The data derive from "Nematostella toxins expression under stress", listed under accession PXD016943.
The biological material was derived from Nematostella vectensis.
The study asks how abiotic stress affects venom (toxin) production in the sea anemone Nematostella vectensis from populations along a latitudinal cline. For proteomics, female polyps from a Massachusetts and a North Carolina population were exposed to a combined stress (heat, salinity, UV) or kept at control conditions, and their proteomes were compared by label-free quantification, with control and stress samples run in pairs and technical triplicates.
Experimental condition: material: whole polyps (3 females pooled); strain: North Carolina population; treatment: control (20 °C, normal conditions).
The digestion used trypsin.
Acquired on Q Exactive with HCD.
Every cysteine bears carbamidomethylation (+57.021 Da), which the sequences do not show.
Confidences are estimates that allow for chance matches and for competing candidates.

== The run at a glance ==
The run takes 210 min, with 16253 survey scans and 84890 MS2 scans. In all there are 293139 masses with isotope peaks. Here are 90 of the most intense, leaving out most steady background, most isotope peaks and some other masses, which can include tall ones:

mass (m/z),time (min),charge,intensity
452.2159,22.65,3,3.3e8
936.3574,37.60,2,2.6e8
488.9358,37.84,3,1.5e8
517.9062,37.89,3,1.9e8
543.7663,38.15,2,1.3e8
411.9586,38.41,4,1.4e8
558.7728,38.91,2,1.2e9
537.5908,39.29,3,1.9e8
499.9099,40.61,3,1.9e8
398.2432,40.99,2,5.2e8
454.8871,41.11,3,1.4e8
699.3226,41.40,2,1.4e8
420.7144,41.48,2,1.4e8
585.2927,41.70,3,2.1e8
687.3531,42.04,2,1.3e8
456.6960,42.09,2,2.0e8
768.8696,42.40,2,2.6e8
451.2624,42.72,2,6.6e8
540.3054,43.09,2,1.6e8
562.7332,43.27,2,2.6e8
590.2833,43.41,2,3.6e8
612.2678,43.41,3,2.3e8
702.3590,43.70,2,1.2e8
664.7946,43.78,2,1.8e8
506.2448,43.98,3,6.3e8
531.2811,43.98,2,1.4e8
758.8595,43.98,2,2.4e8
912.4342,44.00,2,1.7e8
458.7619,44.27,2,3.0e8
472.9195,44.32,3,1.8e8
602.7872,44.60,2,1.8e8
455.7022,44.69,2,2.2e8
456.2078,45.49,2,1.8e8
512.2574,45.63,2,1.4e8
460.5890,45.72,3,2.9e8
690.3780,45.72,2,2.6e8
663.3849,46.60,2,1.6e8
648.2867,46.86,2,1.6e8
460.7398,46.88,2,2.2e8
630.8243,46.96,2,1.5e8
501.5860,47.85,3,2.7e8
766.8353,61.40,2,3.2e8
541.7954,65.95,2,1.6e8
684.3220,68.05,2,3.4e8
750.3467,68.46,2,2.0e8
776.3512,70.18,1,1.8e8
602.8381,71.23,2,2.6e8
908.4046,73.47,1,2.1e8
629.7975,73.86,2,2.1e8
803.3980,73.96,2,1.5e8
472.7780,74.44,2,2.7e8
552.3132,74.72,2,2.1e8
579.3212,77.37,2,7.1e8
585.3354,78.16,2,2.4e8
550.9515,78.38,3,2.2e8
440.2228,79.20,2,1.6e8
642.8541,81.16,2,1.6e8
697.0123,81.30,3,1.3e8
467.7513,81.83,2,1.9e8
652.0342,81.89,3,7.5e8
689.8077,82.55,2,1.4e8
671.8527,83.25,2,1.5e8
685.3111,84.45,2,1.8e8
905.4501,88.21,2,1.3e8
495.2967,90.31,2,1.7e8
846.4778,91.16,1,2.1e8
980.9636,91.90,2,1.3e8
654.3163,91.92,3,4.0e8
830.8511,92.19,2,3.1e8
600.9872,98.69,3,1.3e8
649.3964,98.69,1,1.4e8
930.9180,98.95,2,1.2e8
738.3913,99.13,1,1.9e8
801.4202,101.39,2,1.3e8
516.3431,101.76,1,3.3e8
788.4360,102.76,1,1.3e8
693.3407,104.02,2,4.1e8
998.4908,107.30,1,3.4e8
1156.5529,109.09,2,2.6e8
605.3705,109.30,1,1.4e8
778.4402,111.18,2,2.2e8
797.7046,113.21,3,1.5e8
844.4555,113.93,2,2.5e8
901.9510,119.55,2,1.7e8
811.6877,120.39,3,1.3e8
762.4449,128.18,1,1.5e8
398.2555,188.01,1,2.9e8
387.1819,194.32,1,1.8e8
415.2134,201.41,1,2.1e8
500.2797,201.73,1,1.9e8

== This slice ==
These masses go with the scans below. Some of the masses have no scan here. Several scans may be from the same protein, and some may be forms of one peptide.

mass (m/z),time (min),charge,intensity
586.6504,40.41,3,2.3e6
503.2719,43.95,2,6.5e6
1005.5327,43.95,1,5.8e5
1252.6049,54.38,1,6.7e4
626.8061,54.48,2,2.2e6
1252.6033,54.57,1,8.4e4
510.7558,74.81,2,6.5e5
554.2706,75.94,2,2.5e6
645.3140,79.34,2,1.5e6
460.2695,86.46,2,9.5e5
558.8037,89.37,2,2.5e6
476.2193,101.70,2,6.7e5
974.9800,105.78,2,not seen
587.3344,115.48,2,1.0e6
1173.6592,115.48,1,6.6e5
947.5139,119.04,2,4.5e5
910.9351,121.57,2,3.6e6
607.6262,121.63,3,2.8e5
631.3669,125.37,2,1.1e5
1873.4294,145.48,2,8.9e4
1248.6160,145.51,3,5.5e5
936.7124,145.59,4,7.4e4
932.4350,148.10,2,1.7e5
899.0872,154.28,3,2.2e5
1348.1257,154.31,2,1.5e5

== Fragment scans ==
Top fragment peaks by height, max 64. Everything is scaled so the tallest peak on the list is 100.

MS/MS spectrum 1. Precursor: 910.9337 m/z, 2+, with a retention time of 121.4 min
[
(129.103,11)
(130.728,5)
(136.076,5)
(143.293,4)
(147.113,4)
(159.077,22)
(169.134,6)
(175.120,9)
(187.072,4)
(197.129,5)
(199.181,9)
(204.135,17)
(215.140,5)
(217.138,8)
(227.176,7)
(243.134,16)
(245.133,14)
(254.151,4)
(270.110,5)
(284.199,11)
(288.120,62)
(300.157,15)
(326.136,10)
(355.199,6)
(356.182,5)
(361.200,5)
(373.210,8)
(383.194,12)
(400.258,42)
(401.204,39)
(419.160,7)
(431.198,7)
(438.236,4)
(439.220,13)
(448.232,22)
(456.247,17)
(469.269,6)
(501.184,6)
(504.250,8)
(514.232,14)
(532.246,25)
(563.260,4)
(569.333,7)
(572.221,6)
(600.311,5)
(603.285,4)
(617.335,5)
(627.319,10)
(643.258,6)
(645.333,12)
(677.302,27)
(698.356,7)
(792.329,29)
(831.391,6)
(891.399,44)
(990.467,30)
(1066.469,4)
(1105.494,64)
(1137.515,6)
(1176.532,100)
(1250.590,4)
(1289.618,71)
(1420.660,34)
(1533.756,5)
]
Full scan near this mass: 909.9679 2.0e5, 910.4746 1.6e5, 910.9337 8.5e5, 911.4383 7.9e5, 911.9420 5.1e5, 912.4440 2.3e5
Labelled peaks: 175.12 y1+ +R; 361.20 y2+ +W; 448.23 y3+ +S; 563.26 y4+ +D; 677.30 y5+ +N; 792.33 y6+ +D; 891.40 y7+ +V; 990.47 y8+ +V; 1105.49 y9+ +D; 1176.53 y10+ +A; 1289.62 y11+ +L; 1420.66 y12+ +M; 159.08 b2+ +TG; 288.12 b3+ +E; 401.20 b4+ +L; 532.25 b5+ +M; 645.33 b6+ +L; 831.39 b8+ +AD; 270.11 b3-H2O+; 383.19 b4-H2O+; 514.23 b5-H2O+; 627.32 b6-H2O+; 698.36 b7-H2O+; 373.21 a4+; 504.25 a5+; 617.34 a6+; 187.07 internal GE; 215.14 internal EL-CO; 217.14 internal LM-CO; 243.13 internal EL; 245.13 internal LM; 300.16 internal GEL; 431.20 internal GELM
Match: TGELMLADVVDNDSWR
ID confidence: 0.99
From: PurE domain-containing protein (NEMVEDRAFT_v1g142804, A7T273)

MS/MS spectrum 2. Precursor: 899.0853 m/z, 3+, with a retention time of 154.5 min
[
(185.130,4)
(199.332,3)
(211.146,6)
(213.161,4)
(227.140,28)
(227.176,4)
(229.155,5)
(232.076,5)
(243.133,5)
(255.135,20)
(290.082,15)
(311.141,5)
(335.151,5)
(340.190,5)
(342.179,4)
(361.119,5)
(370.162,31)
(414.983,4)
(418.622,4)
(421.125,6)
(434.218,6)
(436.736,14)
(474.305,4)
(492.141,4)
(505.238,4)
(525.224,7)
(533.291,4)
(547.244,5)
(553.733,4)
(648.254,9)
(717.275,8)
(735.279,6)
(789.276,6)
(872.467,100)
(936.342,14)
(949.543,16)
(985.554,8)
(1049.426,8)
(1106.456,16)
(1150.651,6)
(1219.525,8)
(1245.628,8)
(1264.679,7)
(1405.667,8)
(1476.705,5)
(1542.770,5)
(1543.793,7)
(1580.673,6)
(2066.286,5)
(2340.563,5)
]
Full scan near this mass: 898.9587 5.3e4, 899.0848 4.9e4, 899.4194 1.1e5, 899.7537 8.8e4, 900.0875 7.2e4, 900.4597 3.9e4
Labelled peaks: 335.15 y2+ +CR; 434.22 y3+ +V; 533.29 y4+ +V; 872.47 y7+ +PLE; 436.74 y7++; 985.55 y8+ +I; 1245.63 y10+ +EM; 1405.67 y11+ +C; 1476.71 y12+ +A; 290.08 b2+ +CE; 492.14 b4+ +SD; 789.28 b7+ +PEA; 936.34 b8+ +F; 1049.43 b9+ +I; 1106.46 b10+ +G; 1219.53 b11+ +I; 185.13 internal IA; 211.15 internal IP; 232.08 internal AC; 243.13 internal LE; 340.19 internal PLE; 361.12 internal ACE; 421.13 internal CEM
Match: CESDPEAFIGIACEMIPLEVVCR
ID confidence: 0.99
From: PurE domain-containing protein (NEMVEDRAFT_v1g142804, A7T273)

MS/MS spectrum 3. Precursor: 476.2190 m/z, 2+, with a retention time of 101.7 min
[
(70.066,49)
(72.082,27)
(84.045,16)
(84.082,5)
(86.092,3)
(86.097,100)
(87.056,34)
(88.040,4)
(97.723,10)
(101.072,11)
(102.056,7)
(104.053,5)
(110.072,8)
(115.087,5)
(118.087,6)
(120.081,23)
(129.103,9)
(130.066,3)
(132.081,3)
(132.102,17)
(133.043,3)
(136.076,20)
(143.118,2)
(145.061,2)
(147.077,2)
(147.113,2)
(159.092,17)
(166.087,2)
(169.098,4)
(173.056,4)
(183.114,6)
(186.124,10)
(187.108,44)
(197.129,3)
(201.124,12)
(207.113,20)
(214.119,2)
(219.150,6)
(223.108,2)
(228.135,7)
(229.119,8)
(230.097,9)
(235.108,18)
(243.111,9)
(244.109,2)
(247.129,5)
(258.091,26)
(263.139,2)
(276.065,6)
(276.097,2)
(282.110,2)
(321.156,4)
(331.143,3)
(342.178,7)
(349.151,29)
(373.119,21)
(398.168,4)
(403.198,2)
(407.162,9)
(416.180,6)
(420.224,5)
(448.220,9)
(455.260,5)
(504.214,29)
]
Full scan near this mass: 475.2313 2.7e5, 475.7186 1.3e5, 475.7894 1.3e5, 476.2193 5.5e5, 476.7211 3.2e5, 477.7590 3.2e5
Labelled peaks: 132.10 y1+ +L; 247.13 y2+ +D; 407.16 y3+ +C; 504.21 y4+ +P; 235.11 b2+ +SF; 349.15 b3+ +N; 448.22 b4+ +V; 229.12 y2-H2O+; 331.14 b3-H2O+; 207.11 a2+; 321.16 a3+; 420.22 a4+; 186.12 internal NV-CO; 197.13 internal VP; 214.12 internal NV; 230.10 internal PC-CO; 258.09 internal PC; 276.07 internal CD; 373.12 internal PCD; 70.07 Imm-P; 72.08 Imm-V; 86.10 Imm-L/I; 87.06 Imm-N; 88.04 Imm-D; 120.08 Imm-F; 133.04 Imm-C(cam)
Match: SFNVPCDL
ID confidence: 0.99
From: PurE domain-containing protein (NEMVEDRAFT_v1g142804, A7T273)

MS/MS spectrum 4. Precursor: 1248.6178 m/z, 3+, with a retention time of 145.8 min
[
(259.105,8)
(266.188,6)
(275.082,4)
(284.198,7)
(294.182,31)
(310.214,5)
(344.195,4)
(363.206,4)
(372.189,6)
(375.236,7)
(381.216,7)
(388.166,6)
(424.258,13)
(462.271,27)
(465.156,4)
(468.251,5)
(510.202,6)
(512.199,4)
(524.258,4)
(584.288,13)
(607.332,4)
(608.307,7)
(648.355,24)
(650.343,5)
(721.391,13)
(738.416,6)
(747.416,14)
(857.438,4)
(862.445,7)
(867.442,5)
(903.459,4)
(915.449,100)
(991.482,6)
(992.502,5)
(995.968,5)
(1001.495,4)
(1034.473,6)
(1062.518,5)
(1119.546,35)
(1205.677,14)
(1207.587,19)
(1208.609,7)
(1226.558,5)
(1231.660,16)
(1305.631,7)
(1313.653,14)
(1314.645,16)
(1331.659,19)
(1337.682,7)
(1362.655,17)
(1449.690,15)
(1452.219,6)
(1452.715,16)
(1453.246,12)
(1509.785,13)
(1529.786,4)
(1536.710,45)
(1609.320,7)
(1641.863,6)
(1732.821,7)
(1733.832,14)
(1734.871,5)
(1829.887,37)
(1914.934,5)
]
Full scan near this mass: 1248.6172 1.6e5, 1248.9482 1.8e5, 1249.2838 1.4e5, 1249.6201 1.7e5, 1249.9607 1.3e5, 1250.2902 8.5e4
Labelled peaks: 375.24 y3+ +SLR; 462.27 y4+ +S; 648.36 y5+ +W; 747.42 y6+ +V; 862.45 y7+ +D; 991.48 y8+ +E; 1062.52 y9+ +A; 1119.55 y10+ +G; 1305.63 y11+ +W; 1362.66 y12+ +G; 1449.69 y13+ +S; 1536.71 y14+ +S; 1732.82 y16+ +PV; 1829.89 y17+ +P; 915.45 y17++; 259.11 b3+ +SNG; 372.19 b4+ +L; 738.42 b8+; 1331.66 b14+; 1914.93 b19+; 1734.87 y33-NH3++; 608.31 b7-NH3+; 721.39 b8-NH3+; 1313.65 b14-H2O+; 1314.65 b14-NH3+; 1509.79 b16-H2O+; 344.20 a4+; 275.08 internal NC; 294.18 internal PPV; 310.21 internal PVL; 381.22 internal PPVS; 388.17 internal INC; 424.26 internal PVIN; 468.25 internal PPVSS; 584.29 internal PVINC; 1733.83 y16+ iso1
Match: SNGLGPVLSGNTSFPVINCPPVSSGWGAEDVWSSLR
ID confidence: 0.99
From: PurE domain-containing protein (NEMVEDRAFT_v1g142804, A7T273)

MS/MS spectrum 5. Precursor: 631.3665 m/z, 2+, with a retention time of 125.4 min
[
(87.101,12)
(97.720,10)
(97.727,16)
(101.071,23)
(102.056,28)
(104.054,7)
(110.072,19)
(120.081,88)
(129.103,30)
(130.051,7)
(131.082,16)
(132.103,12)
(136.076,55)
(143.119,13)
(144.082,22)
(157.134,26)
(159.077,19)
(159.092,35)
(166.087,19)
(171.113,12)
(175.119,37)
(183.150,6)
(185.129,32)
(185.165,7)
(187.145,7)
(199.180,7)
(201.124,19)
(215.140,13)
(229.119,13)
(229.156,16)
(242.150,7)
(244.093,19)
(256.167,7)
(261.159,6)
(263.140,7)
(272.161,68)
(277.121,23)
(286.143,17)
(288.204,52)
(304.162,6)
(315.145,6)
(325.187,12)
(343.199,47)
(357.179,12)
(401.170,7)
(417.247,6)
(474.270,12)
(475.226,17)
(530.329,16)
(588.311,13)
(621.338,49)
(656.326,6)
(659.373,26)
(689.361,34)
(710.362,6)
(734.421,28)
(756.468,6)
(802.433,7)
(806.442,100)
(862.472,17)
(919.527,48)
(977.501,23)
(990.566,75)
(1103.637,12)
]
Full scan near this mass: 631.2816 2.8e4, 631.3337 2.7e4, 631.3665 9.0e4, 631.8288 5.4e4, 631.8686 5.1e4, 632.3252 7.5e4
Labelled peaks: 175.12 y1+ +R; 304.16 y2+ +E; 417.25 y3+ +I; 530.33 y4+ +I; 659.37 y5+ +E; 806.44 y6+ +F; 919.53 y7+ +I; 990.57 y8+ +A; 159.08 b2+ +SA; 272.16 b3+ +I; 343.20 b4+ +A; 325.19 b4-H2O+; 131.08 a2+; 157.13 internal AI-CO; 185.13 internal AI; 256.17 internal AIA; 261.16 internal IF; 277.12 internal FE; 102.06 Imm-E; 120.08 Imm-F
Match: SAIAIFEIIER
ID confidence: 0.99
From: PurE domain-containing protein (NEMVEDRAFT_v1g142804, A7T273)

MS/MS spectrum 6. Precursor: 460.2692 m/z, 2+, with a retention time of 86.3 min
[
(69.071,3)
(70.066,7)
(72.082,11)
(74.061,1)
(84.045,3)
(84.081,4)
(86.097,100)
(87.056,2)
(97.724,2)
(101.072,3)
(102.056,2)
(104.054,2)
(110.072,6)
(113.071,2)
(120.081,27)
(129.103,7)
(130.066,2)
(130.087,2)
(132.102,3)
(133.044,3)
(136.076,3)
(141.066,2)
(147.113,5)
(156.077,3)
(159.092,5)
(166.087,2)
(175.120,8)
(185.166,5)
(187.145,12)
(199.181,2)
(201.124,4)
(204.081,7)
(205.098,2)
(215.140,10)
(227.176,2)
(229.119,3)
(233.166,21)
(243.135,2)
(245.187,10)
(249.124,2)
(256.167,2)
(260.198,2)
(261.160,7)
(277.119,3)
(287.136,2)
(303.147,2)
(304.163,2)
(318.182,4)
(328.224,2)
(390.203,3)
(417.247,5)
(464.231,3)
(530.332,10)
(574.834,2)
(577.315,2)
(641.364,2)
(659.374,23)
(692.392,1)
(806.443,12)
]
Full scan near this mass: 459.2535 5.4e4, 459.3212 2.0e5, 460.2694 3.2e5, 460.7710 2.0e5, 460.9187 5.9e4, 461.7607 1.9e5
Against scan 5, the neutral mass is about 342.19 Da lighter. Shared peaks include scan 5's y1+, y2+, y3+, y4+, y5+ and y6+.
Labelled peaks: 175.12 y1+ +R; 304.16 y2+ +E; 417.25 y3+ +I; 530.33 y4+ +I; 659.37 y5+ +E; 806.44 y6+ +F; 261.16 b2+ +IF; 390.20 b3+ +E; 287.14 y2-NH3+; 641.36 y5-H2O+; 233.17 a2+; 199.18 internal II-CO; 215.14 internal EI-CO; 227.18 internal II; 243.14 internal EI; 249.12 internal FE-CO; 277.12 internal FE; 84.05 Imm-E-H2O; 86.10 Imm-L/I; 102.06 Imm-E; 120.08 Imm-F
Match: IFEIIER
ID confidence: 0.99
From: PurE domain-containing protein (NEMVEDRAFT_v1g142804, A7T273)

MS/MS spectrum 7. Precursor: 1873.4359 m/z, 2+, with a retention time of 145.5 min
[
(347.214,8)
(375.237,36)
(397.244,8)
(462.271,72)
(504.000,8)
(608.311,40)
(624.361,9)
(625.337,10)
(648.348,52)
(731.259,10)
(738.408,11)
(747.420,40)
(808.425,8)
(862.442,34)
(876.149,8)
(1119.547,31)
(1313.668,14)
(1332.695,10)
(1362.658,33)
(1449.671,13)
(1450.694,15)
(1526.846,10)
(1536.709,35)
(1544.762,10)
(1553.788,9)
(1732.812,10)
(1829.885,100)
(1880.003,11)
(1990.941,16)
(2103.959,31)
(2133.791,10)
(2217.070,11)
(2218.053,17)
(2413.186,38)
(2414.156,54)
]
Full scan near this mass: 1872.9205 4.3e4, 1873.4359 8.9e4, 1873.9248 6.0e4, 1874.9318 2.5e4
Labelled peaks: 375.24 y3+ +SLR; 462.27 y4+ +S; 648.35 y5+ +W; 747.42 y6+ +V; 862.44 y7+ +D; 1119.55 y10+ +GAE; 1362.66 y12+ +GW; 1449.67 y13+ +S; 1536.71 y14+ +S; 1732.81 y16+ +PV; 1829.89 y17+ +P; 2103.96 y19+ +NC; 2217.07 y20+ +I; 2413.19 y22+ +PV; 625.34 b7+; 738.41 b8+ +L; 608.31 b7-NH3+; 808.43 b9-NH3+; 1313.67 b14-H2O+; 397.24 internal PVLS
Match: SNGLGPVLSGNTSFPVINCPPVSSGWGAEDVWSSLR at M+2
ID confidence: 0.85
From: PurE domain-containing protein (NEMVEDRAFT_v1g142804, A7T273)

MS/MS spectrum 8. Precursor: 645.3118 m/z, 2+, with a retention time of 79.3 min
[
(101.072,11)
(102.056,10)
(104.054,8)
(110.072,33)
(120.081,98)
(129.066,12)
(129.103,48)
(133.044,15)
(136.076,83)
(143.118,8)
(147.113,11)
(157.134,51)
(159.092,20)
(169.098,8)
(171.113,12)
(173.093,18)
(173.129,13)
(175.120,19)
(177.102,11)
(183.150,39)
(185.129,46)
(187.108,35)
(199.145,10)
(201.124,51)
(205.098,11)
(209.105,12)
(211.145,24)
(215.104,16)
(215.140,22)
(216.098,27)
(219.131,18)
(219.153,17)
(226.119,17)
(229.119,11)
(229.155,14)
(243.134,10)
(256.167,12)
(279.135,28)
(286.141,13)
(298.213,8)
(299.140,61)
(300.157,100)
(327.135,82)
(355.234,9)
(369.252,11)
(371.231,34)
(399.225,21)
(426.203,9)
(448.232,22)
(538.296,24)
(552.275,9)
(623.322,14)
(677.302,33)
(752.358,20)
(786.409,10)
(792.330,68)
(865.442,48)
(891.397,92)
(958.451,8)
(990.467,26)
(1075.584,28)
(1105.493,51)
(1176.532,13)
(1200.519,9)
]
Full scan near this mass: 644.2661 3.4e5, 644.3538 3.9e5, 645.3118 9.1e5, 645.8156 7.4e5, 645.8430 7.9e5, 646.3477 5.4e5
Relative to scan 1, the neutral mass is about 531.24 Da lighter. Recurring here: that scan's y1+, y3+, y5+, y6+, y7+, y8+, y9+ and y10+.
Labelled peaks: 175.12 y1+ +R; 448.23 y3+ +SW; 677.30 y5+ +ND; 792.33 y6+ +D; 891.40 y7+ +V; 990.47 y8+ +V; 1105.49 y9+ +D; 1176.53 y10+ +A; 185.13 b2+ +LA; 300.16 b3+ +D; 399.23 b4+ +V; 157.13 a2+; 371.23 a4+; 286.14 internal ADV; 159.09 Imm-W
Match: LADVVDNDSWR
ID confidence: 0.99
From: PurE domain-containing protein (NEMVEDRAFT_v1g142804, A7T273)

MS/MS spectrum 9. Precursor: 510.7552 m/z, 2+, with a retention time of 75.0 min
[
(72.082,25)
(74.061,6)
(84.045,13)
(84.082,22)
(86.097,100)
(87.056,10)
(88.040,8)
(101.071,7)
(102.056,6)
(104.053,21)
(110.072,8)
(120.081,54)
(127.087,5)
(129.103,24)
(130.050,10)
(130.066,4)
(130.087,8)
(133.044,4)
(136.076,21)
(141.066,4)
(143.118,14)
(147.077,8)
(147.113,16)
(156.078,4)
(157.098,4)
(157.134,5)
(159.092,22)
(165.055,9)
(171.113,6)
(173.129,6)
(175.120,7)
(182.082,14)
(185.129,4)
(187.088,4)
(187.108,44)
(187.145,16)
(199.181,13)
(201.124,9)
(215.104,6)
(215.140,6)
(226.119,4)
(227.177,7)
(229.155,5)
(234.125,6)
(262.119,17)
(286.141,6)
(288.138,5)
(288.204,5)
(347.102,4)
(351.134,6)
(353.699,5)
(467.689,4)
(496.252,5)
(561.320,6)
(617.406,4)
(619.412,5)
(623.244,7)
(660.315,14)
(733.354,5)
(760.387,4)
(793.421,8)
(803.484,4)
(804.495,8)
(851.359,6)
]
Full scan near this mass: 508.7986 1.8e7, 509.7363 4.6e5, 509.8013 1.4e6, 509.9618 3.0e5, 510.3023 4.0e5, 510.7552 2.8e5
Labelled peaks: 175.12 y1+ +R; 288.20 y2+ +L; 660.32 y5+ +PCD; 262.12 b2+ +FN; 234.13 a2+; 72.08 Imm-V; 86.10 Imm-L/I; 87.06 Imm-N; 88.04 Imm-D; 120.08 Imm-F; 133.04 Imm-C(cam)
Match: FNVPCDLR
ID confidence: 0.50
From: PurE domain-containing protein (NEMVEDRAFT_v1g142804, A7T273), if the peptide is right

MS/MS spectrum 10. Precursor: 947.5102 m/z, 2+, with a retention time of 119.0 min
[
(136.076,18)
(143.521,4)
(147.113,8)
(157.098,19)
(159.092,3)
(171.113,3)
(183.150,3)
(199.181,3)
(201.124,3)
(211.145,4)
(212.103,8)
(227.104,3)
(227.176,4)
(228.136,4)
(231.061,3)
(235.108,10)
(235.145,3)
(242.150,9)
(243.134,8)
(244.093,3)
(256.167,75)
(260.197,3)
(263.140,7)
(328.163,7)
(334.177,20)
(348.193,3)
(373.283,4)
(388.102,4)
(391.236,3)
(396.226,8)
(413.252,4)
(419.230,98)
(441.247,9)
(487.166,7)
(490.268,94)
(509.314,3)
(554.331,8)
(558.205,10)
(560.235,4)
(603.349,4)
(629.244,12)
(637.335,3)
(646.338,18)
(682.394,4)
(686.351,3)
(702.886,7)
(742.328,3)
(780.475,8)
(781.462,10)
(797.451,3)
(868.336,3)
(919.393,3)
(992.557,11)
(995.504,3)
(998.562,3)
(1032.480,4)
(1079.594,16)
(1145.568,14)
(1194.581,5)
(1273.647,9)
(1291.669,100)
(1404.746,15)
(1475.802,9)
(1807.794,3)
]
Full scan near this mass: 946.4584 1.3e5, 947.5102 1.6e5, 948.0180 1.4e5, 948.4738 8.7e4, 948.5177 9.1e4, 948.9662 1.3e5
Labelled peaks: 147.11 y1+ +K; 260.20 y2+ +L; 373.28 y3+ +L; 780.48 y7+; 992.56 y9+ +PD; 1079.59 y10+ +S; 1291.67 y12+ +PD; 646.34 y12++; 1404.75 y13+ +L; 702.89 y13++; 1475.80 y14+ +A; 157.10 b1+ +(+43.01)-I; 256.17 b2+ +V; 419.23 b3+ +Y; 490.27 b4+ +A; 603.35 b5+ +L; 1273.65 y12-H2O+; 637.34 y12-H2O++; 682.39 b6-H2O+; 391.24 a3+; 183.15 internal LP-CO; 199.18 internal LL-CO; 211.15 internal LP; 227.18 internal LL; 235.11 internal YA; 235.15 internal VY-CO; 263.14 internal VY; 334.18 internal VYA; 348.19 internal YAL; 136.08 Imm-Y
Match: (+43.01)-IVYALPDSPDGNHVLLK
ID confidence: 0.90
From: PurE domain-containing protein (NEMVEDRAFT_v1g142804, A7T273)

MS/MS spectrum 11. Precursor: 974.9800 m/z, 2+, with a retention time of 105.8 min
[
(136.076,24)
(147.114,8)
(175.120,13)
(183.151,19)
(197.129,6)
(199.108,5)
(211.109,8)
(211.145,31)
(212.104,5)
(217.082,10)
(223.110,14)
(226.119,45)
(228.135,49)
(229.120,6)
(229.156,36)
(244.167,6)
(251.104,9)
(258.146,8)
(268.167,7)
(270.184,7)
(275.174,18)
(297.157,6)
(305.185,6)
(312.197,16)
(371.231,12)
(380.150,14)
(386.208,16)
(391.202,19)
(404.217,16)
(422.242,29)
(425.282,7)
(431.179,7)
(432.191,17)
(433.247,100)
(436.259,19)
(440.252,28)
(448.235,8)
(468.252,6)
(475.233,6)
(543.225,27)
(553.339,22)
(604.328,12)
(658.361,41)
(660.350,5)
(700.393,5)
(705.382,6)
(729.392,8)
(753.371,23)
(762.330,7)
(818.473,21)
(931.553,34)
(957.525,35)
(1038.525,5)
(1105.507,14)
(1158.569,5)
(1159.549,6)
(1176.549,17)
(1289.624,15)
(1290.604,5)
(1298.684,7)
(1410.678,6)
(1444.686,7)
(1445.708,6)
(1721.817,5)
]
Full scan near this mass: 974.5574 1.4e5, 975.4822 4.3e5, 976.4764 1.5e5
Against scan 1, this peptide measures about 128.09 Da heavier. The peaks in common include that scan's y1+, y3+, y9+, y10+ and y11+. Moved by the same mass: that scan's b5+ to 660.35 (b6+ here).
Labelled peaks: 175.12 y1+ +R; 448.24 y3+ +SW; 1105.51 y9+; 1176.55 y10+ +A; 1289.62 y11+ +L; 660.35 b6+
Match: KTGELMLADVVDNDSWR
ID confidence: 0.90
From: PurE domain-containing protein (NEMVEDRAFT_v1g142804, A7T273)

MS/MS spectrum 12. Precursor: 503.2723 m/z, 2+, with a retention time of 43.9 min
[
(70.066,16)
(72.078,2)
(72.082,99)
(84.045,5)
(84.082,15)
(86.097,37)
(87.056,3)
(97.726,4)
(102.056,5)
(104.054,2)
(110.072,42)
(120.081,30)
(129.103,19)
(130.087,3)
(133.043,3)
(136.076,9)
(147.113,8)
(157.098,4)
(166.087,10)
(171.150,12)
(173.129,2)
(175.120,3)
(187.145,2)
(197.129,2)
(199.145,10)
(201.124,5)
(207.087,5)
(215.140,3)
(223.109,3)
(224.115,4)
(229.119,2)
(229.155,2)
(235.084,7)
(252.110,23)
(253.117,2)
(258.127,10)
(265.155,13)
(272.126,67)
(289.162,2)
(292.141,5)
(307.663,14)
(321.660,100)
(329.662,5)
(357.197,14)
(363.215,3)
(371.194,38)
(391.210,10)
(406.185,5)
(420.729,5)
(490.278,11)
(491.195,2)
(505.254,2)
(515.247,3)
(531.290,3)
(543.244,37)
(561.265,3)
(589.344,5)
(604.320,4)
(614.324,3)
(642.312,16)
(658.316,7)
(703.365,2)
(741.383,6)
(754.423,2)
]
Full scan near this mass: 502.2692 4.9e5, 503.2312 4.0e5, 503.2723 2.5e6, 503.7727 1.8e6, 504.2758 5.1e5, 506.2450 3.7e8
Labelled peaks: 166.09 y1+ +F; 265.16 y2+ +V; 754.42 y7+; 252.11 b2+ +HN; 406.19 b4+ +PG; 543.24 b5+ +H; 272.13 b5++; 642.31 b6+ +V; 321.66 b6++; 741.38 b7+ +V; 371.19 b7++; 420.73 b8++ +V; 235.08 b2-NH3+; 224.12 a2+; 515.25 a5+; 171.15 internal VV-CO; 199.15 internal VV; 292.14 internal PGH; 391.21 internal PGHV; 490.28 internal PGHVV; 589.34 internal PGHVVV; 70.07 Imm-P; 72.08 Imm-V; 87.06 Imm-N; 110.07 Imm-H; 120.08 Imm-F
Match: HNPGHVVVF
ID confidence: 0.95
From: PurE domain-containing protein (NEMVEDRAFT_v1g142804, A7T273)

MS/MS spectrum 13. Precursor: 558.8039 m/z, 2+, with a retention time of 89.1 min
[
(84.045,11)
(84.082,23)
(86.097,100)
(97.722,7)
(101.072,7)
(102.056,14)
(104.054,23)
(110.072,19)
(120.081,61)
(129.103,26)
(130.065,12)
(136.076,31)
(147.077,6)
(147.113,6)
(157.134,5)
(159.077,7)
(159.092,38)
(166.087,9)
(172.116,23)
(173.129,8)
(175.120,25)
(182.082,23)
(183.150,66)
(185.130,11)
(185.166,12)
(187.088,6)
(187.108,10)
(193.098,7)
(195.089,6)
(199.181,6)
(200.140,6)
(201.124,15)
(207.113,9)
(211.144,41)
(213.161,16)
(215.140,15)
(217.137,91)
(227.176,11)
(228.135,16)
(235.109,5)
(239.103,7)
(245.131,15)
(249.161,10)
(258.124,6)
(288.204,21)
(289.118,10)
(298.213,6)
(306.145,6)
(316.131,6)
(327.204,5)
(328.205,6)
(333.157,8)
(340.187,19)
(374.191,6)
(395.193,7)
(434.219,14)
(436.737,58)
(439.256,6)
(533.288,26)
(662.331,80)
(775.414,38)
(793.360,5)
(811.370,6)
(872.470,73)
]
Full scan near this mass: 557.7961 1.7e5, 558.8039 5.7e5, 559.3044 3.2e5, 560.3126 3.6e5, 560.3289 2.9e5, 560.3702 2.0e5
Compared with scan 2, this peptide measures about 1578.64 Da lighter. Shared peaks include that scan's y3+, y4+, y7+ and y7++.
Labelled peaks: 175.12 y1+ +R; 434.22 y3+ +VC; 533.29 y4+ +V; 662.33 y5+ +E; 775.41 y6+ +L; 872.47 y7+ +P; 436.74 y7++; 245.13 b2+ +MI; 217.14 a2+; 183.15 internal IP-CO; 211.14 internal IP; 340.19 internal PLE; 439.26 internal PLEV; 84.05 Imm-E-H2O; 86.10 Imm-L/I; 102.06 Imm-E; 104.05 Imm-M
Match: MIPLEVVCR
ID confidence: 0.99
From: PurE domain-containing protein (NEMVEDRAFT_v1g142804, A7T273)

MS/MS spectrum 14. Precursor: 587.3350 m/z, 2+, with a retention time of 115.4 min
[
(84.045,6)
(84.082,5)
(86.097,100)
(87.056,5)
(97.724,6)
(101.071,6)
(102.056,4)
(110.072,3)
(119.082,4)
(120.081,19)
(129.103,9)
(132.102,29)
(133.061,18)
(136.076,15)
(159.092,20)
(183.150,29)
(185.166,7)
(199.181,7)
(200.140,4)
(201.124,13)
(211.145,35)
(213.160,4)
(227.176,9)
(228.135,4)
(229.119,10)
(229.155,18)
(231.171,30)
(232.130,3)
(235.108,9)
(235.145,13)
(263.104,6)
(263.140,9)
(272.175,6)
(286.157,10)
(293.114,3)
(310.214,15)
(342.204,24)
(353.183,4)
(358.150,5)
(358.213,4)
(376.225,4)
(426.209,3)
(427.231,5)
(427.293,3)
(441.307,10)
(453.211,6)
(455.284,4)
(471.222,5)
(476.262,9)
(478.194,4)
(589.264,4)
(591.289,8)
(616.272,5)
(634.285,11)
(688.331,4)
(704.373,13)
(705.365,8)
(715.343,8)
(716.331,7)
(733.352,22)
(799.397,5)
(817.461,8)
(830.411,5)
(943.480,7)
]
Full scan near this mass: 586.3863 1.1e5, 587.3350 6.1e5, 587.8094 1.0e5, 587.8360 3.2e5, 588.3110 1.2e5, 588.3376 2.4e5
Labelled peaks: 132.10 y1+ +I; 231.17 y2+ +V; 441.31 y4+ +PI; 263.14 b2+ +VY; 634.29 b6+; 733.35 b7+ +V; 830.41 b8+ +P; 943.48 b9+ +I; 213.16 y2-H2O+; 616.27 b6-H2O+; 715.34 b7-H2O+; 716.33 b7-NH3+; 235.15 a2+; 310.21 internal VPI; 478.19 internal YEGQ; 84.05 Imm-E-H2O; 86.10 Imm-L/I; 101.07 Imm-Q; 102.06 Imm-E; 136.08 Imm-Y
Match: VYEGQGVPIVI
ID confidence: 0.99
From: PurE domain-containing protein (NEMVEDRAFT_v1g142804, A7T273)

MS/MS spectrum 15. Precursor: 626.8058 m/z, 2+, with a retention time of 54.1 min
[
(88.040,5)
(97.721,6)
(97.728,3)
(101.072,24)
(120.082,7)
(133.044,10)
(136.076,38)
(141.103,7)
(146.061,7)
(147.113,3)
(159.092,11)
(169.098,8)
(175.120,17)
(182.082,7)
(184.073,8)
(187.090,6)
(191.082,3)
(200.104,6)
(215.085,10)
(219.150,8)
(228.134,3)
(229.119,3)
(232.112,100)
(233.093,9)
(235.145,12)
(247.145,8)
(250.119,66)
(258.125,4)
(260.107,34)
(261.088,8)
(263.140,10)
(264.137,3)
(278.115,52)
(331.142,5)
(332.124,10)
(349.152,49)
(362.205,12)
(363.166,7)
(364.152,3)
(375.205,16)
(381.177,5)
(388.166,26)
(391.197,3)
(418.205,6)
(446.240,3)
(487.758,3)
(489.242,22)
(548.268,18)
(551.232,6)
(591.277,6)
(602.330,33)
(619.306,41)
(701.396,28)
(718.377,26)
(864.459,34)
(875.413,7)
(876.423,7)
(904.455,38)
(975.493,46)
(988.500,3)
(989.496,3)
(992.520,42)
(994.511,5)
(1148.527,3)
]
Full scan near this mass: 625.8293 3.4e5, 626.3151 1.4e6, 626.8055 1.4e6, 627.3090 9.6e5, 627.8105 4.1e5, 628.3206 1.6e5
Labelled peaks: 147.11 y1+ +K; 362.21 y3+ +SQ; 548.27 y5+ +GE; 619.31 y6+ +A; 718.38 y7+ +V; 904.46 y8+ +W; 975.49 y9+ +A; 278.12 b2+ +NY; 349.15 b3+ +A; 261.09 b2-NH3+; 331.14 b3-H2O+; 332.12 b3-NH3+; 250.12 a2+; 228.13 internal VAG; 258.13 internal AW; 101.07 Imm-Q; 136.08 Imm-Y; 159.09 Imm-W
Match: NYAWVAGESQK
ID confidence: 0.99
From: PurE domain-containing protein (NEMVEDRAFT_v1g142804, A7T273)

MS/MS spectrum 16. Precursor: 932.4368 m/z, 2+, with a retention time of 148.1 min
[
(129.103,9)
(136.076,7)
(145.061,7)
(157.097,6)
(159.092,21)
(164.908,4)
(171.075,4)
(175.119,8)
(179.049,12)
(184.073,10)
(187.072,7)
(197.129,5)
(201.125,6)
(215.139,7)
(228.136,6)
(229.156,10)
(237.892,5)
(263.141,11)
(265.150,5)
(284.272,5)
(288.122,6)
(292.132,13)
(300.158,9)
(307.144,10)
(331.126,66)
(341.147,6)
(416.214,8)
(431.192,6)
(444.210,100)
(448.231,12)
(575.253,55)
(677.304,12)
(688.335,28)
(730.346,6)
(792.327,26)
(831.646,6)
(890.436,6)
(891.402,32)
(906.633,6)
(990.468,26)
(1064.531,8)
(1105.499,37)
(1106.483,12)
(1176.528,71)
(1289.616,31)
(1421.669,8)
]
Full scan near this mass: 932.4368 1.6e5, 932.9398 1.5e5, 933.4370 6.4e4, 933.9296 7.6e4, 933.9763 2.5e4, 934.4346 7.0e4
Compared with scan 1, the neutral mass is about 43.01 Da heavier. Recurring here: scan 1's y3+, y5+, y6+, y7+, y8+, y9+, y10+ and y11+. Moved by the same mass: that scan's b3+ to 331.13, b4+ to 444.21, b5+ to 575.25, b6+ to 688.34.
Labelled peaks: 175.12 y1+ +R; 448.23 y3+ +SW; 677.30 y5+ +ND; 792.33 y6+ +D; 891.40 y7+ +V; 990.47 y8+ +V; 1105.50 y9+ +D; 1176.53 y10+ +A; 1289.62 y11+ +L; 145.06 b1+ +(+43.01)-T; 331.13 b3+ +GE; 444.21 b4+ +L; 575.25 b5+ +M; 688.34 b6+ +L; 184.07 b2-H2O+; 416.21 a4+; 187.07 internal GE; 300.16 internal GEL; 159.09 Imm-W
Match: (+43.01)-TGELMLADVVDNDSWR
ID confidence: 0.90
From: PurE domain-containing protein (NEMVEDRAFT_v1g142804, A7T273)

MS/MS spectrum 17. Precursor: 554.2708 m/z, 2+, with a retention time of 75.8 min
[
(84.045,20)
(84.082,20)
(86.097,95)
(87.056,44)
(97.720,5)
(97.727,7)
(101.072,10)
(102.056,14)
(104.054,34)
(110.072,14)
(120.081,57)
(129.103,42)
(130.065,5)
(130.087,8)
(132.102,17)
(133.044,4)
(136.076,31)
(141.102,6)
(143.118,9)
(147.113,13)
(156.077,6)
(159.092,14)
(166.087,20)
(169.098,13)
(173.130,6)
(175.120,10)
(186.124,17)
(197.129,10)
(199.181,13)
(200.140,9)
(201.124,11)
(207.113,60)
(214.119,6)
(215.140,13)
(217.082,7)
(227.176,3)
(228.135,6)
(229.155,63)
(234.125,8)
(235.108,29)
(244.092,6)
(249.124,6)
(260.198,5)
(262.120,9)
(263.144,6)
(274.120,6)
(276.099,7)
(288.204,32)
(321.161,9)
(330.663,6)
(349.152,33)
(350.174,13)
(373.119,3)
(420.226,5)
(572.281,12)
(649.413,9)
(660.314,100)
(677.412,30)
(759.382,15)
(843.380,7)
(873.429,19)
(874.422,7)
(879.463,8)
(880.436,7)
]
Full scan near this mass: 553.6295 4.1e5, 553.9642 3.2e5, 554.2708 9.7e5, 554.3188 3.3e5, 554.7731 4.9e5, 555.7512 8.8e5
Relative to scan 3, this peptide measures about 156.10 Da heavier. The peaks in common include scan 3's b2+ and b3+. Shifted by that mass: that scan's y1+ to 288.20 (y2+ here), y4+ to 660.31 (y5+ here).
Labelled peaks: 175.12 y1+ +R; 288.20 y2+ +L; 660.31 y5+ +PCD; 330.66 y5++; 759.38 y6+ +V; 873.43 y7+ +N; 235.11 b2+ +SF; 349.15 b3+ +N; 207.11 a2+; 321.16 a3+; 186.12 internal NV-CO; 197.13 internal VP; 214.12 internal NV; 234.13 internal FN-CO; 262.12 internal FN; 373.12 internal PCD; 86.10 Imm-L/I; 87.06 Imm-N; 120.08 Imm-F; 133.04 Imm-C(cam)
Match: SFNVPCDLR
ID confidence: 0.98
From: PurE domain-containing protein (NEMVEDRAFT_v1g142804, A7T273)

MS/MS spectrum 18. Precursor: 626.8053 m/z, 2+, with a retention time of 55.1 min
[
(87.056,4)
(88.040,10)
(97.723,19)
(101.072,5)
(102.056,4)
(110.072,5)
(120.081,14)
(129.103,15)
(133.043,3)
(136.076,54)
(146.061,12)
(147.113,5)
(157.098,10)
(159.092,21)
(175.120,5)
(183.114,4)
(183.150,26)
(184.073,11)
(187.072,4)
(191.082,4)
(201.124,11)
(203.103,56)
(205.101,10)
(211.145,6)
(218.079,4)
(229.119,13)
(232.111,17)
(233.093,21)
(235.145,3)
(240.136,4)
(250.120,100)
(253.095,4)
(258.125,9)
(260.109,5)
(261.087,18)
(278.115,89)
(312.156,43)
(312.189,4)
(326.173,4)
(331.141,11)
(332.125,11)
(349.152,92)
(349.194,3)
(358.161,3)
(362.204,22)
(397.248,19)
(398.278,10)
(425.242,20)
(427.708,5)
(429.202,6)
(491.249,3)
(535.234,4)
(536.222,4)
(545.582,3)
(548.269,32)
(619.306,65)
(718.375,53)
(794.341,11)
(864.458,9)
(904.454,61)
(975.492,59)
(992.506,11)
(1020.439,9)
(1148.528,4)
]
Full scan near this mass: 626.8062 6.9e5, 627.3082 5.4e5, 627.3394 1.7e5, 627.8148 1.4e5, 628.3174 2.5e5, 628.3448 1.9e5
Same precursor as scan 15. Shared peaks include that scan's b3+, y1+, y3+, y5+, y6+, y7+, y8+ and y9+.
Labelled peaks: 147.11 y1+ +K; 362.20 y3+ +SQ; 491.25 y4+ +E; 548.27 y5+ +G; 619.31 y6+ +A; 718.38 y7+ +V; 904.45 y8+ +W; 975.49 y9+ +A; 278.12 b2+ +NY; 349.15 b3+ +A; 535.23 b4+ +W; 129.10 y1-H2O+; 261.09 b2-NH3+; 331.14 b3-H2O+; 332.13 b3-NH3+; 87.06 a1+; 250.12 a2+; 187.07 internal GE; 258.13 internal AW; 101.07 Imm-Q; 102.06 Imm-E; 136.08 Imm-Y; 159.09 Imm-W
Match: NYAWVAGESQK
ID confidence: 0.99
From: PurE domain-containing protein (NEMVEDRAFT_v1g142804, A7T273)

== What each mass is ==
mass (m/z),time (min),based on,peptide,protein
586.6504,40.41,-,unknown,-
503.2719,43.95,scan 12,HNPGHVVVF,PurE domain-containing protein (A7T273)
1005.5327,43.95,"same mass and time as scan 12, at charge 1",HNPGHVVVF,PurE domain-containing protein (A7T273)
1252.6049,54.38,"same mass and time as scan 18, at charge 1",NYAWVAGESQK,PurE domain-containing protein (A7T273)
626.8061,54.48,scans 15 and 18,NYAWVAGESQK,PurE domain-containing protein (A7T273)
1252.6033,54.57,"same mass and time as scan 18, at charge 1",NYAWVAGESQK,PurE domain-containing protein (A7T273)
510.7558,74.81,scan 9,FNVPCDLR (only a guess),"PurE domain-containing protein (A7T273), if the peptide is right"
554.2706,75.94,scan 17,SFNVPCDLR,PurE domain-containing protein (A7T273)
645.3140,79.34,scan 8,LADVVDNDSWR,PurE domain-containing protein (A7T273)
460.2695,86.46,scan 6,IFEIIER,PurE domain-containing protein (A7T273)
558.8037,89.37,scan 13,MIPLEVVCR,PurE domain-containing protein (A7T273)
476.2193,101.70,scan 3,SFNVPCDL,PurE domain-containing protein (A7T273)
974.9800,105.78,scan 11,KTGELMLADVVDNDSWR,PurE domain-containing protein (A7T273)
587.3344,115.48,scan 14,VYEGQGVPIVI,PurE domain-containing protein (A7T273)
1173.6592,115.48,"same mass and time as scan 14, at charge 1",VYEGQGVPIVI,PurE domain-containing protein (A7T273)
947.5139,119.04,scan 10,(+43.01)-IVYALPDSPDGNHVLLK,PurE domain-containing protein (A7T273)
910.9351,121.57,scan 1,TGELMLADVVDNDSWR,PurE domain-containing protein (A7T273)
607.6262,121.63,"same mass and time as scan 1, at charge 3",TGELMLADVVDNDSWR,PurE domain-containing protein (A7T273)
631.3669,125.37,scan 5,SAIAIFEIIER,PurE domain-containing protein (A7T273)
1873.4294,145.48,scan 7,SNGLGPVLSGNTSFPVINCPPVSSGWGAEDVWSSLR at M+2,PurE domain-containing protein (A7T273)
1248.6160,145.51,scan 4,SNGLGPVLSGNTSFPVINCPPVSSGWGAEDVWSSLR,PurE domain-containing protein (A7T273)
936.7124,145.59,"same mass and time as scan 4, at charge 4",SNGLGPVLSGNTSFPVINCPPVSSGWGAEDVWSSLR,PurE domain-containing protein (A7T273)
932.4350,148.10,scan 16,(+43.01)-TGELMLADVVDNDSWR,PurE domain-containing protein (A7T273)
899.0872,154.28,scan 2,CESDPEAFIGIACEMIPLEVVCR,PurE domain-containing protein (A7T273)
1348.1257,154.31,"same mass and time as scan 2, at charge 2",CESDPEAFIGIACEMIPLEVVCR,PurE domain-containing protein (A7T273)

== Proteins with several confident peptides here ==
- Scans 1, 2, 3, 4, 5, 6, 7, 8, 10, 11, 12, 13, 14, 15, 16, 17 and 18: 14 peptides of PurE domain-containing protein (NEMVEDRAFT_v1g142804, A7T273). These scans cover residues 14-30, 77-99, 166-176, 197-213, 246-256, 260-268, 287-295, 312-322 and 329-364 of its 421 residues. Scan 9 may belong here too.